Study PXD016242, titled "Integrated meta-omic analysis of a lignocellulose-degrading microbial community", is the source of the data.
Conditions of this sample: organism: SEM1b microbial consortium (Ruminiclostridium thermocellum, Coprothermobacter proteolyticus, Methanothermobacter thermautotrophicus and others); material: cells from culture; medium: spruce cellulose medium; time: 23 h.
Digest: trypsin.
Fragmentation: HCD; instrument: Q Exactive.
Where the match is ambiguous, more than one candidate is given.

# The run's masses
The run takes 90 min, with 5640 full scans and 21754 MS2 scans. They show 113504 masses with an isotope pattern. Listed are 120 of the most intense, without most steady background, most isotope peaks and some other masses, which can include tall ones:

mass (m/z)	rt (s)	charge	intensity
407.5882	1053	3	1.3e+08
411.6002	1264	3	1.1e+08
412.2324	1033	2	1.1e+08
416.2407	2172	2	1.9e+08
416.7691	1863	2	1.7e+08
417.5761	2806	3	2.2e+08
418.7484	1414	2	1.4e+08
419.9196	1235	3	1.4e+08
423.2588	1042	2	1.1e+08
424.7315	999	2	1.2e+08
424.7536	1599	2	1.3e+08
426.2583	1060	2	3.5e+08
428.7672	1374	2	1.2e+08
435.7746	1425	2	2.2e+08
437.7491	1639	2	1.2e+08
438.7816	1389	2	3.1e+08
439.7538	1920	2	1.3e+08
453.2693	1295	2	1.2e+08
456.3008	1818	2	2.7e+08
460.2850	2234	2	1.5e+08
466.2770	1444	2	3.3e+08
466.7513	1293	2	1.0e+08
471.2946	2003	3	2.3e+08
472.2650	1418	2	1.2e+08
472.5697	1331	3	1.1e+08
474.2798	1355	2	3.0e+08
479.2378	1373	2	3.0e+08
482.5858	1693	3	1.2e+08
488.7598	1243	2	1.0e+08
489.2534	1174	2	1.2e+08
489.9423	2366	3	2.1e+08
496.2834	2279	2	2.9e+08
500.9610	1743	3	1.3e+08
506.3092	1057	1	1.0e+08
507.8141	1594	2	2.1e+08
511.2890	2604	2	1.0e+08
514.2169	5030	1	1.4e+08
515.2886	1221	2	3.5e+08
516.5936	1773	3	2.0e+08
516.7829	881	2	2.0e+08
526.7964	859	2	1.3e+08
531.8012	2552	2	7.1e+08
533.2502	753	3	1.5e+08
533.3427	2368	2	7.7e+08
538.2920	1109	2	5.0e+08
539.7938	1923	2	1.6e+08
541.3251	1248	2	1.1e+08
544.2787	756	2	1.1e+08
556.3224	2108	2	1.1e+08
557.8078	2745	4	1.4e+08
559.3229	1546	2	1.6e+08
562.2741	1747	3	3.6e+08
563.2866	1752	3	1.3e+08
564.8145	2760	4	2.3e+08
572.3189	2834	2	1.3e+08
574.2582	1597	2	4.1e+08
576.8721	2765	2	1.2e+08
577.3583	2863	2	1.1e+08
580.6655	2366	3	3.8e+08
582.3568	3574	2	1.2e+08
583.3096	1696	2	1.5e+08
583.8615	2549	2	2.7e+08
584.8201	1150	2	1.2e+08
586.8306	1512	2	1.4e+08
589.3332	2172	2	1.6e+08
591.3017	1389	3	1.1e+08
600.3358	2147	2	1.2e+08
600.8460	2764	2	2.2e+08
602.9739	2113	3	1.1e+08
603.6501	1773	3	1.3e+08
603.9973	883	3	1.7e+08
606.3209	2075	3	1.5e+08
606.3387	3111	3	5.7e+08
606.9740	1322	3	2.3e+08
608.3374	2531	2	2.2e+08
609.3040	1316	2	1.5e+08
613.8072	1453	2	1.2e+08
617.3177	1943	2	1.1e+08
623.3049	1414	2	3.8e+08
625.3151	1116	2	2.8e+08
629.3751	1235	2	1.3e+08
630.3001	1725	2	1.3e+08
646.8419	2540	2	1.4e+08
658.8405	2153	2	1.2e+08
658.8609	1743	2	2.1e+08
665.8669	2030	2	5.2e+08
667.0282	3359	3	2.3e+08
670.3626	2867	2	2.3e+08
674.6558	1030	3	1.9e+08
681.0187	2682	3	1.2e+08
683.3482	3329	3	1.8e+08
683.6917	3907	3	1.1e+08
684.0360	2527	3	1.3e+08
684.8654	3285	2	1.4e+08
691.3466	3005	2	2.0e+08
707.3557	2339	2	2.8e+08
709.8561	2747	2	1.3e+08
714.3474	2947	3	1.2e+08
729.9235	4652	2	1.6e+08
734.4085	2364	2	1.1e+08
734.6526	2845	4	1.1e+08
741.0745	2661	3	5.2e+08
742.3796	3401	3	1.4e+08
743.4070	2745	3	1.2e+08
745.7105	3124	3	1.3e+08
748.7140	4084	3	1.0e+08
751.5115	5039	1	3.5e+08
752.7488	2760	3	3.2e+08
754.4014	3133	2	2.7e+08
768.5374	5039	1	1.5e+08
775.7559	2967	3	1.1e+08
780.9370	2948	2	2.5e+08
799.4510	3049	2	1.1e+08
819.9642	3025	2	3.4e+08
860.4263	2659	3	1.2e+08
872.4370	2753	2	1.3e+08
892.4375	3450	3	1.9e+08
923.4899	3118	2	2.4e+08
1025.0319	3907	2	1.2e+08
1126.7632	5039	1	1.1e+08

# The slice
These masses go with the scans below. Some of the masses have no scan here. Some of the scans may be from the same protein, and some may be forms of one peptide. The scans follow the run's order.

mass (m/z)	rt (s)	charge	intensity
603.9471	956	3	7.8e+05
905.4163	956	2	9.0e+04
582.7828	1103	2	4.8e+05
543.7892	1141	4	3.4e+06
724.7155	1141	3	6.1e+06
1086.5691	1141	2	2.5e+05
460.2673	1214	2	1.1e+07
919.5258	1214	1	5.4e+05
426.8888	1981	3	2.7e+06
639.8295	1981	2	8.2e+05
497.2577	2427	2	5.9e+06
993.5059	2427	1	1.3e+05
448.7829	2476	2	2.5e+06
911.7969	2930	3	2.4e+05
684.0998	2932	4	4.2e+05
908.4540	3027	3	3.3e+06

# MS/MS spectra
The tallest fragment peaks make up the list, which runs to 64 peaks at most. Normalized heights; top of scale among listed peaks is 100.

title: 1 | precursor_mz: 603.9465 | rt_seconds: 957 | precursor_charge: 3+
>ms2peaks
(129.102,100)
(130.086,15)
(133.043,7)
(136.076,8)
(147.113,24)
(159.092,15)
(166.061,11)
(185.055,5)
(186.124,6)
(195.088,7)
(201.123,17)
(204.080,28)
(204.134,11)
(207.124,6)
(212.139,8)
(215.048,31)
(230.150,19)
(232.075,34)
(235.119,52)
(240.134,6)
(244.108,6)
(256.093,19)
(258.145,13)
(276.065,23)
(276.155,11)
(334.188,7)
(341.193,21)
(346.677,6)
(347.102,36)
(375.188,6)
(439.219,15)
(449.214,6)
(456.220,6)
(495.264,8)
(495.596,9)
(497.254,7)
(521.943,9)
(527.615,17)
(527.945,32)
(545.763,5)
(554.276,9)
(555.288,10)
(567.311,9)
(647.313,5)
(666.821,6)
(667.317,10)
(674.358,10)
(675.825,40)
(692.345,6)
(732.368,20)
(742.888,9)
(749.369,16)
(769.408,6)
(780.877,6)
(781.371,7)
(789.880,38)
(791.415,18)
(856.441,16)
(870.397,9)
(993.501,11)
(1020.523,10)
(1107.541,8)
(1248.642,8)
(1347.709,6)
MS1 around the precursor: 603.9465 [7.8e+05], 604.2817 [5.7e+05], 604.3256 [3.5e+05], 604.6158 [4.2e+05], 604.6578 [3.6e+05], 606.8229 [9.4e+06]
Best candidate: AC[Carbamidomethyl]DIGWNHSTTKYEK - secure
From: DUF1911 domain-containing protein (Cthe_2018, A3DH01, Acetivibrio thermocellus)
Labelled peaks:
129.102 y(1)-H2O
130.086 y(1)-NH3
133.043 imm(C(cam))
136.076 imm(Y)
147.113 y(1)
159.092 imm(W)
204.080 a(2)
212.139 internal-TK-H2O
230.150 internal-TK
232.075 b(2)
244.108 internal-GW
258.145 y(2)-H2O
276.065 internal-C[Carbamidomethyl]D
276.155 y(2)
347.102 b(3)
439.219 y(3)
497.254 y(8)++
545.763 y(9)-NH3++
554.276 y(9)++
567.311 y(4)
647.313 y(10)++
666.821 y(11)-H2O++
667.317 y(11)-NH3++
675.825 y(11)++
732.368 y(12)++
769.408 y(6)
780.877 y(13)-H2O++
781.371 y(13)-NH3++
789.880 y(13)++
856.441 y(7)
993.501 y(8)
1107.541 y(9)

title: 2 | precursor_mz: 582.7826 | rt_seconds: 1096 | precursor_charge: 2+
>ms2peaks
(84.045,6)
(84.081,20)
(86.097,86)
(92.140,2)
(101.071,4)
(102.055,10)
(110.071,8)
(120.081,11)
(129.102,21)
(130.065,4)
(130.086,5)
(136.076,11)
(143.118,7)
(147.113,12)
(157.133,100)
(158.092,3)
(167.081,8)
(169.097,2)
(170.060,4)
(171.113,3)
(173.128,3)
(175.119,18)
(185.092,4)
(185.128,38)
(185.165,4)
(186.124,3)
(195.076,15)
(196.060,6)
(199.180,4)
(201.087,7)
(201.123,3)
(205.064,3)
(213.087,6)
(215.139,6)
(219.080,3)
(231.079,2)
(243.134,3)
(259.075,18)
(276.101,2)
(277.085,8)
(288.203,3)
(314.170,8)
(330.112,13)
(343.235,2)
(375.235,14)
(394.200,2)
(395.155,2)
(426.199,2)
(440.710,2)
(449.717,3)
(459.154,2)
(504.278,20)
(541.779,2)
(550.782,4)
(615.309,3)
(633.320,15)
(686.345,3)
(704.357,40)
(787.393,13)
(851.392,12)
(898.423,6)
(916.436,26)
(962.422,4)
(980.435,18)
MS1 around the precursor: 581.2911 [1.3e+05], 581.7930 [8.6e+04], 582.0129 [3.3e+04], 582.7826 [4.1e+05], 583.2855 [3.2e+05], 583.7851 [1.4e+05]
Best candidate: ALEM[Oxidation]AEESLR - secure
From: Outer membrane efflux protein (TEPIRE1_0318, F4LTF8, Tepidanaerobacter acetatoxydans)
Labelled peaks:
84.045 imm(E-H2O)
86.097 imm(L/I)
102.055 imm(E)
157.133 a(2)
158.092 y(1)-NH3
173.128 internal-SL-CO
175.119 y(1)
185.128 b(2)
201.087 internal-AE
201.123 internal-SL
215.139 internal-LE-CO
219.080 internal-M[Oxidation]A
243.134 internal-LE
259.075 internal-EM[Oxidation]-H2O
277.085 internal-EM[Oxidation]
288.203 y(2)
314.170 b(3)
375.235 y(3)
394.200 y(7)-CH4SO++
426.199 y(7)++
504.278 y(4)
550.782 parent-CH4SO++
615.309 y(5)-H2O
633.320 y(5)
686.345 y(6)-H2O
704.357 y(6)
787.393 y(7)-CH4SO
851.392 y(7)
916.436 y(8)-CH4SO
962.422 y(8)-H2O
980.435 y(8)

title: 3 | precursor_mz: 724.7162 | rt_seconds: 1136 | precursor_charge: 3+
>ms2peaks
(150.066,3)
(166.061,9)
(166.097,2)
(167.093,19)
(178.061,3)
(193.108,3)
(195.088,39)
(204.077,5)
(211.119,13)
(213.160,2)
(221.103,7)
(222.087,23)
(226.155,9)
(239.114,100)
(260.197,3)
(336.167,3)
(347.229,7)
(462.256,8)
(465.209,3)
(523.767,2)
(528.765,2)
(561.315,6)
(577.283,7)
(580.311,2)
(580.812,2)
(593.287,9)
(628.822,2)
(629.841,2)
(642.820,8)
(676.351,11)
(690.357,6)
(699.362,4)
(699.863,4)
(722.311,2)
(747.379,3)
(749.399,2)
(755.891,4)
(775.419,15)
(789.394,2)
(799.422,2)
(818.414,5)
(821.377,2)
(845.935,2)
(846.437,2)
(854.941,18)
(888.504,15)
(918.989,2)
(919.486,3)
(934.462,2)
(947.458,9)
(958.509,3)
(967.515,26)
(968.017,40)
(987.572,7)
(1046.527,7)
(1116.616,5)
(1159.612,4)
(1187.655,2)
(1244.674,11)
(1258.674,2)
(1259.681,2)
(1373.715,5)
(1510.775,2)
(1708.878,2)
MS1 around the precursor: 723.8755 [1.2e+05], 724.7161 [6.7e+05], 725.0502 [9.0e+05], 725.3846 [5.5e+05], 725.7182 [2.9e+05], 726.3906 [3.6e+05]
Best candidate: THPKPTHEGAEVIVVDDSIK - secure
From: Fe-S oxidoreductase (COPRO5265_1239, B5Y9U8, Coprothermobacter proteolyticus)
Labelled peaks:
211.119 a(2)
213.160 internal-VI
221.103 b(2)-H2O
226.155 internal-PK
239.114 b(2)
260.197 y(2)
336.167 b(3)
347.229 y(3)
462.256 y(4)
465.209 internal-PTHE
528.765 b(10)++
561.315 b(5)
577.283 y(5)
593.287 b(11)++
642.820 b(12)++
676.351 y(6)
690.357 b(13)-H2O++
699.362 b(13)++
699.863 b(13)++ isotope
747.379 y(14)-NH3++
755.891 y(14)++
775.419 y(7)
799.422 b(7)
845.935 y(16)-H2O++
846.437 y(16)-H2O++ isotope
854.941 y(16)++
888.504 y(8)
918.989 y(17)++
919.486 y(17)++ isotope
958.509 y(18)-H2O++
967.515 y(18)++
968.017 y(18)++ isotope
987.572 y(9)
1116.616 y(10)
1187.655 y(11)
1244.674 y(12)
1373.715 y(13)
1510.775 y(14)
1708.878 y(16)

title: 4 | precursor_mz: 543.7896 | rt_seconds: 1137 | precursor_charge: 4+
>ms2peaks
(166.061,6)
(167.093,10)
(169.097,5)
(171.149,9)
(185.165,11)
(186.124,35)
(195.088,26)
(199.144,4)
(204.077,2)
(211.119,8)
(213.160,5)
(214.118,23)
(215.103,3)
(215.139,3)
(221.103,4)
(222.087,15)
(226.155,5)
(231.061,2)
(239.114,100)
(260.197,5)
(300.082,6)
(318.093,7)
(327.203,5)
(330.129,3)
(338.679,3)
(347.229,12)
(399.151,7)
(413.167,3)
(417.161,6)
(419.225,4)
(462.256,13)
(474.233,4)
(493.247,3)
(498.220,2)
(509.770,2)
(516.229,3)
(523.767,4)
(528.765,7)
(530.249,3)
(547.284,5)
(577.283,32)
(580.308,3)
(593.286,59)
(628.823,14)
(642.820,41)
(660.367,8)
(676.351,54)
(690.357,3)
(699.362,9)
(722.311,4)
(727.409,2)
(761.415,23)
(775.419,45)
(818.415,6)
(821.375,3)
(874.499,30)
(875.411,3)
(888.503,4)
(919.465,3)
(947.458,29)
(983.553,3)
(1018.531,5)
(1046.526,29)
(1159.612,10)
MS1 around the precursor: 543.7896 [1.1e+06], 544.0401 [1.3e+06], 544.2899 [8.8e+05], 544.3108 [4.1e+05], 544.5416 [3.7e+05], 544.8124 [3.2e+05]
The same neutral mass as scan 3, in a different charge state and at about the same time. The peaks in common include scan 3's b(13)++, y(2), y(3), y(4), y(5), y(6), y(7) and y(8).
Best candidate: THPKPTHEGAEVIVVDDSIK - secure
From: Fe-S oxidoreductase (COPRO5265_1239, B5Y9U8, Coprothermobacter proteolyticus)
Labelled peaks:
171.149 internal-VV-CO
185.165 internal-VI-CO
199.144 internal-VV
211.119 a(2)
213.160 internal-VI
215.103 internal-VD
221.103 b(2)-H2O
226.155 internal-PK
231.061 internal-DD
239.114 b(2)
260.197 y(2)
300.082 internal-DDS-H2O
318.093 internal-DDS
327.203 internal-KPT
330.129 internal-VDD
338.679 y(6)++
347.229 y(3)
417.161 internal-VDDS
462.256 y(4)
493.247 b(9)++
528.765 b(10)++
577.283 y(5)
593.286 b(11)++
642.820 b(12)++
676.351 y(6)
690.357 b(13)-H2O++
699.362 b(13)++
775.419 y(7)
888.503 y(8)

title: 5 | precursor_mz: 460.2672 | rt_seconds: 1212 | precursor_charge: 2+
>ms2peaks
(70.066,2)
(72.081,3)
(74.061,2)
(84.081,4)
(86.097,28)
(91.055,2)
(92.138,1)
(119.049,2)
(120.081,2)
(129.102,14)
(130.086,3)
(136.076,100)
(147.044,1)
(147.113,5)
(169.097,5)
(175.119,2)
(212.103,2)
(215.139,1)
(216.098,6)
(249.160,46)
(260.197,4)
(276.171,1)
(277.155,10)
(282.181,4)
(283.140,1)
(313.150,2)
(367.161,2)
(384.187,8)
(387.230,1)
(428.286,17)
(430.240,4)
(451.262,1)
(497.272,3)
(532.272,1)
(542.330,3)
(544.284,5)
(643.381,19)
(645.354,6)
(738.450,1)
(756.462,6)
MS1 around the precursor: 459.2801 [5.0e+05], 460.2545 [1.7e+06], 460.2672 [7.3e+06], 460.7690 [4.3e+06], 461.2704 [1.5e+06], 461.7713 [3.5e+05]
Best candidate: YLTNPAIK - secure
From: Fe-S oxidoreductase (COPRO5265_1239, B5Y9U8, Coprothermobacter proteolyticus)
Labelled peaks:
70.066 imm(P)
74.061 imm(T)
84.081 imm(K-NH3)
86.097 imm(L/I)
129.102 y(1)-H2O
130.086 y(1)-NH3
136.076 imm(Y)
147.113 y(1)
169.097 internal-PA
212.103 internal-NP
215.139 internal-LT
216.098 internal-TN
249.160 a(2)
260.197 y(2)
277.155 b(2)
282.181 internal-PAI
283.140 internal-NPA
313.150 internal-TNP
384.187 internal-TNPA
428.286 y(4)
451.262 parent-H2O++
542.330 y(5)
643.381 y(6)
738.450 y(7)-H2O
756.462 y(7)

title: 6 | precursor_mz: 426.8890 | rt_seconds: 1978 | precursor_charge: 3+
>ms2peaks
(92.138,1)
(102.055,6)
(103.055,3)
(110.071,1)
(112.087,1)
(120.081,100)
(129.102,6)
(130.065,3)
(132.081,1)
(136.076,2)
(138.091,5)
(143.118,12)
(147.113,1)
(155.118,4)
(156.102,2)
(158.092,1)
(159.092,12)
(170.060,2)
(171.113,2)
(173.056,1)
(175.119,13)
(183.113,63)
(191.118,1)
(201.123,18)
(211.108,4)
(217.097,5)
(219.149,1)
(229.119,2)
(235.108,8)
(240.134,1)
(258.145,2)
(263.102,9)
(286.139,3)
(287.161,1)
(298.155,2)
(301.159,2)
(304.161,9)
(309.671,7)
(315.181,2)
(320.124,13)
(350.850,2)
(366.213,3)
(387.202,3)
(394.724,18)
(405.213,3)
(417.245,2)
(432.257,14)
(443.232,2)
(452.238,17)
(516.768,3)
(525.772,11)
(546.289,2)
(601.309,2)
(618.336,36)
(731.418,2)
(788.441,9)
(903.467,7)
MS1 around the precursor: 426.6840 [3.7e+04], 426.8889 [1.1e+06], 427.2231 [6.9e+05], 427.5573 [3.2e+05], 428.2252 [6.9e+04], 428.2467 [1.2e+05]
Best candidate: EVFDGIWKER - secure
From: Fe-S oxidoreductase (COPRO5265_1239, B5Y9U8, Coprothermobacter proteolyticus)
Labelled peaks:
102.055 a(1)
112.087 imm(R-NH3)
120.081 imm(F)
143.118 internal-GI-CO
158.092 y(1)-NH3
159.092 imm(W)
171.113 internal-GI
173.056 internal-DG
175.119 y(1)
201.123 a(2)
211.108 b(2)-H2O
229.119 b(2)
235.108 internal-FD-CO
240.134 internal-KE-H2O
258.145 internal-KE
263.102 internal-FD
286.139 internal-DGI
301.159 y(4)-NH3++
304.161 y(2)
309.671 y(4)++
315.181 internal-WK
320.124 internal-FDG
350.850 y(8)+++
366.213 y(5)++
394.724 y(6)++
432.257 y(3)
443.232 y(7)-H2O++
452.238 y(7)++
516.768 y(8)-H2O++
525.772 y(8)++
601.309 y(4)-NH3
618.336 y(4)
731.418 y(5)
788.441 y(6)
903.467 y(7)

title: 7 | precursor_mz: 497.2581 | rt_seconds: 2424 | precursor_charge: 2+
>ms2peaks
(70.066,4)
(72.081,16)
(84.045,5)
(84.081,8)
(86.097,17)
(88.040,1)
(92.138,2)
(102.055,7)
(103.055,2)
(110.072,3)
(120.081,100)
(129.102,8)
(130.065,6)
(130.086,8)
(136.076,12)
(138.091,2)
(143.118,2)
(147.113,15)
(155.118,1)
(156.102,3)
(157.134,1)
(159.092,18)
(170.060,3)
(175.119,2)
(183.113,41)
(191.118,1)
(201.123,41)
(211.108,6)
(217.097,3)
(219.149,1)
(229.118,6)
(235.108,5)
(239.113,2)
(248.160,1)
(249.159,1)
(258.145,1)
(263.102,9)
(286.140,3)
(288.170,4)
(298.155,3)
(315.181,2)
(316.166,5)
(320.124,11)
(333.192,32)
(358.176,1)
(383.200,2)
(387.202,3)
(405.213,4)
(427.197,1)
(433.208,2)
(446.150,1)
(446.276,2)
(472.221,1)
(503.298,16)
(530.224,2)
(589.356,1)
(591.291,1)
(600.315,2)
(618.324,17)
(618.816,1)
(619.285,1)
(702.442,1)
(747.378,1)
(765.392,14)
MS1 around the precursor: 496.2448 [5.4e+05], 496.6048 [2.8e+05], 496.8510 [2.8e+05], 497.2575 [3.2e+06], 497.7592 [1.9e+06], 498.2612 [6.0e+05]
Compared with scan 6, this peptide measures about 285.14 Da lighter. Recurring here: scan 6's b(2). Moved by the same mass: that scan's y(3) to 147.113 (y(1) here), y(4) to 333.192 (y(2) here), y(5) to 446.276 (y(3) here), y(6) to 503.298 (y(4) here), y(7) to 618.324 (y(5) here).
Best candidate: EVFDGIWK - secure
From: Fe-S oxidoreductase (COPRO5265_1239, B5Y9U8, Coprothermobacter proteolyticus)
Labelled peaks:
72.081 imm(V)
84.045 imm(E-H2O)
84.081 imm(K-NH3)
86.097 imm(L/I)
88.040 imm(D)
102.055 a(1)
120.081 imm(F)
129.102 y(1)-H2O
130.086 y(1)-NH3
147.113 y(1)
159.092 imm(W)
201.123 a(2)
211.108 b(2)-H2O
229.118 b(2)
235.108 internal-FD-CO
263.102 internal-FD
286.140 internal-DGI
315.181 y(2)-H2O
316.166 y(2)-NH3
320.124 internal-FDG
333.192 y(2)
358.176 b(3)-H2O
383.200 y(6)++
433.208 internal-FDGI
446.276 y(3)
472.221 internal-DGIW
503.298 y(4)
530.224 b(5)-H2O
600.315 y(5)-H2O
618.324 y(5)
747.378 y(6)-H2O
765.392 y(6)

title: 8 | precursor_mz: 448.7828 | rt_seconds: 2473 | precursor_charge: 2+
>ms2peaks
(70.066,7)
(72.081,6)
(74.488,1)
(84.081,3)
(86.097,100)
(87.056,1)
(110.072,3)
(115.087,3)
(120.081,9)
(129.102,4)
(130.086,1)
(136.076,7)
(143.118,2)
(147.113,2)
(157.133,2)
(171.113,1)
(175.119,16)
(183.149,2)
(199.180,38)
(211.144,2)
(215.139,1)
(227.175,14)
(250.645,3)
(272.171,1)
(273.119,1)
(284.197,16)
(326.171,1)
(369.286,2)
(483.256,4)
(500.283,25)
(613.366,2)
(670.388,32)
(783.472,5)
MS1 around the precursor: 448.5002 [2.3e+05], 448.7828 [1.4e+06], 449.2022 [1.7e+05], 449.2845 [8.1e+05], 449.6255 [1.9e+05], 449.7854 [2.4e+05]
Best candidate: LIGLPLDR - secure
From: Outer membrane efflux protein (TEPIRE1_0318, F4LTF8, Tepidanaerobacter acetatoxydans)
Labelled peaks:
70.066 imm(P)
86.097 imm(L/I)
143.118 internal-IG-CO
171.113 internal-IG
175.119 y(1)
183.149 internal-LP-CO
199.180 a(2)
211.144 internal-LP
227.175 b(2)
250.645 y(4)++
273.119 y(2)-NH3
284.197 b(3)
326.171 internal-PLD
483.256 y(4)-NH3
500.283 y(4)
613.366 y(5)
670.388 y(6)
783.472 y(7)

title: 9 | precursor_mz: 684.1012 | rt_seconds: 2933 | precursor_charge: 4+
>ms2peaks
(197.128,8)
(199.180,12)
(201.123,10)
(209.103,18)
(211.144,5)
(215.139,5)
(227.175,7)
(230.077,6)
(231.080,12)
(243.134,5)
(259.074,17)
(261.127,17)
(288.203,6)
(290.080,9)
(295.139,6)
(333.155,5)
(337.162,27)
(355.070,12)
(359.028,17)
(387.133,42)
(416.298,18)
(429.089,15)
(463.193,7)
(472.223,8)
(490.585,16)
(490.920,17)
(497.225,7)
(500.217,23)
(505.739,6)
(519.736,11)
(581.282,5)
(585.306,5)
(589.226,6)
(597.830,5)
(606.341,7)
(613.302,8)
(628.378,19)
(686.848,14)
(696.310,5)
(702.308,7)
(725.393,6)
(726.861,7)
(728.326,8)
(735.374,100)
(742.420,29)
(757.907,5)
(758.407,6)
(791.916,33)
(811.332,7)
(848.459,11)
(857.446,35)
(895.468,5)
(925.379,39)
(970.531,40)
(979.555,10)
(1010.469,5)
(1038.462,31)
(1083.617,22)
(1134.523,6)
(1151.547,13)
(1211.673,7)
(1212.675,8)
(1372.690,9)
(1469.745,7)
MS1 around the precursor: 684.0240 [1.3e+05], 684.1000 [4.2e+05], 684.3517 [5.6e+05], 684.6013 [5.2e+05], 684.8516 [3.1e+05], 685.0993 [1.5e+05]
Best candidate: AHQPFDDNLLLPC[Carbamidomethyl]Q[Deamidated]IIDNPDKLR - secure
From: Fe-S oxidoreductase (COPRO5265_1239, B5Y9U8, Coprothermobacter proteolyticus)
Labelled peaks:
199.180 internal-LL-CO
209.103 b(2)
211.144 internal-LP
215.139 internal-Q[Deamidated]I-CO
227.175 internal-LL
230.077 internal-DN
243.134 internal-Q[Deamidated]I
288.203 y(2)
290.080 internal-C[Carbamidomethyl]Q[Deamidated]
337.162 b(3)
387.133 internal-PC[Carbamidomethyl]Q[Deamidated]
416.298 y(3)
463.193 b(8)++
490.585 y(12)+++
490.920 y(12)+++ isotope
500.217 internal-LPC[Carbamidomethyl]Q[Deamidated]
519.736 b(9)++
581.282 b(5)
589.226 internal-PFDDN
597.830 y(10)-H2O++
613.302 internal-PC[Carbamidomethyl]Q[Deamidated]II
628.378 y(5)
686.848 y(11)++
696.310 b(6)
702.308 internal-PFDDNL
725.393 y(6)-NH3
726.861 y(12)-NH3++
728.326 internal-PC[Carbamidomethyl]Q[Deamidated]IID
735.374 y(12)++
742.420 y(6)
791.916 y(13)++
811.332 b(7)
848.459 y(14)++
857.446 y(7)
925.379 b(8)
970.531 y(8)
1010.469 a(9)
1038.462 b(9)
1083.617 y(9)
1134.523 b(10)-NH3
1151.547 b(10)
1372.690 y(11)
1469.745 y(12)

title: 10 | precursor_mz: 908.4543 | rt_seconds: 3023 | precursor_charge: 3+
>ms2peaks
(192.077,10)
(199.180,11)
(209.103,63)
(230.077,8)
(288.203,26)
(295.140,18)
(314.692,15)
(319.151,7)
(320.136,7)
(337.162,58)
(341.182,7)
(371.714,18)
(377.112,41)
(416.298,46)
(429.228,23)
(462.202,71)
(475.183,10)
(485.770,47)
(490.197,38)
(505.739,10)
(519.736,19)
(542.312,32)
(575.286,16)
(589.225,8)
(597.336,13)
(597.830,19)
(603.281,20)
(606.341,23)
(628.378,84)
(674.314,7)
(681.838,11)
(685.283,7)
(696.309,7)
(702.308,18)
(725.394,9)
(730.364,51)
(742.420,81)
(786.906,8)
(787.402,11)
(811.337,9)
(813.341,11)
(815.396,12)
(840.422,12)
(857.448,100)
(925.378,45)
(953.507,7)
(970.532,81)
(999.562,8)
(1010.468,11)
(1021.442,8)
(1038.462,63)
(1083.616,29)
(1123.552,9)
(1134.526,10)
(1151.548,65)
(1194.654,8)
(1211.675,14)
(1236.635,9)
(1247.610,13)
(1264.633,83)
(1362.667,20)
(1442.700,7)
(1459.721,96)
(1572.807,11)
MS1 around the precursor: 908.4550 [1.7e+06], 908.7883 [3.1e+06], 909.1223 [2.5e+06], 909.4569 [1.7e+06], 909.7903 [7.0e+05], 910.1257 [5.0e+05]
Compared with scan 9, the neutral mass is about 10.03 Da lighter. Shared peaks include that scan's b(10), y(2), y(3), y(5), y(6), y(7), y(8) and y(9). Moved by the same mass, divided by the ion's charge: that scan's y(11) to 1362.667, y(11)++ to 681.838, y(12) to 1459.721, y(12)++ to 730.364, y(13)++ to 786.906.
Best candidate: AHQPFDDNLLLPC[Trioxidation]QIIDNPDKLR - probable
From: Fe-S oxidoreductase (COPRO5265_1239, B5Y9U8, Coprothermobacter proteolyticus)
Labelled peaks:
209.103 b(2)
230.077 internal-DN
288.203 y(2)
314.692 y(5)++
319.151 b(3)-H2O
320.136 b(3)-NH3
337.162 b(3)
341.182 internal-PDK
371.714 y(6)++
377.112 internal-PC[Trioxidation]Q
416.298 y(3)
429.228 y(7)++
475.183 internal-PFDD
485.770 y(8)++
490.197 internal-LPC[Trioxidation]Q
519.736 b(9)++
542.312 y(9)++
589.225 internal-PFDDN
597.336 y(10)-H2O++
597.830 y(10)-NH3++
603.281 internal-PC[Trioxidation]QII
606.341 y(10)++
628.378 y(5)
681.838 y(11)++
696.309 b(6)
702.308 internal-PFDDNL
725.394 y(6)-NH3
730.364 y(12)++
742.420 y(6)
786.906 y(13)++
787.402 y(13)++ isotope
811.337 b(7)
840.422 y(7)-NH3
857.448 y(7)
925.378 b(8)
953.507 y(8)-NH3
970.532 y(8)
1010.468 a(9)
1021.442 b(9)-NH3
1038.462 b(9)
1083.616 y(9)
1123.552 a(10)
1134.526 b(10)-NH3
1151.548 b(10)
1194.654 y(10)-NH3
1211.675 y(10)
1236.635 a(11)
1247.610 b(11)-NH3
1264.633 b(11)
1362.667 y(11)
1442.700 y(12)-NH3
1459.721 y(12)
1572.807 y(13)

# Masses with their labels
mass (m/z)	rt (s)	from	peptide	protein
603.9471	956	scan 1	AC[Carbamidomethyl]DIGWNHSTTKYEK	DUF1911 domain-containing protein (A3DH01)
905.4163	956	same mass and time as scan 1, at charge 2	AC[Carbamidomethyl]DIGWNHSTTKYEK	DUF1911 domain-containing protein (A3DH01)
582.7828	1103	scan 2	ALEM[Oxidation]AEESLR	Outer membrane efflux protein (F4LTF8)
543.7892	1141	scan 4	THPKPTHEGAEVIVVDDSIK	Fe-S oxidoreductase (B5Y9U8)
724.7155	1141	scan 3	THPKPTHEGAEVIVVDDSIK	Fe-S oxidoreductase (B5Y9U8)
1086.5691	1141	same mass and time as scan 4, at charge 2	THPKPTHEGAEVIVVDDSIK	Fe-S oxidoreductase (B5Y9U8)
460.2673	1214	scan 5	YLTNPAIK	Fe-S oxidoreductase (B5Y9U8)
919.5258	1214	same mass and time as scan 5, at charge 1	YLTNPAIK	Fe-S oxidoreductase (B5Y9U8)
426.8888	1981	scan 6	EVFDGIWKER	Fe-S oxidoreductase (B5Y9U8)
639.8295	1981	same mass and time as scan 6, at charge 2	EVFDGIWKER	Fe-S oxidoreductase (B5Y9U8)
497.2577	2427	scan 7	EVFDGIWK	Fe-S oxidoreductase (B5Y9U8)
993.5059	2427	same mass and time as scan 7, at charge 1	EVFDGIWK	Fe-S oxidoreductase (B5Y9U8)
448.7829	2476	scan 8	LIGLPLDR	Outer membrane efflux protein (F4LTF8)
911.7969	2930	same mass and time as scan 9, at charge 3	AHQPFDDNLLLPC[Carbamidomethyl]Q[Deamidated]IIDNPDKLR	Fe-S oxidoreductase (B5Y9U8)
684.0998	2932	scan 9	AHQPFDDNLLLPC[Carbamidomethyl]Q[Deamidated]IIDNPDKLR	Fe-S oxidoreductase (B5Y9U8)
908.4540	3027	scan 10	AHQPFDDNLLLPC[Trioxidation]QIIDNPDKLR	Fe-S oxidoreductase (B5Y9U8)

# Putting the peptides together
- Scans 2 and 8: 2 peptides of Outer membrane efflux protein (TEPIRE1_0318, F4LTF8, Tepidanaerobacter acetatoxydans). These scans cover residues 222-229 and 335-344 of its 402 residues.
- Scans 3, 4, 5, 6, 7, 9 and 10: 5 peptides of Fe-S oxidoreductase (COPRO5265_1239, B5Y9U8, Coprothermobacter proteolyticus). These scans cover residues 376-398, 404-423 and 435-452 of its 477 residues.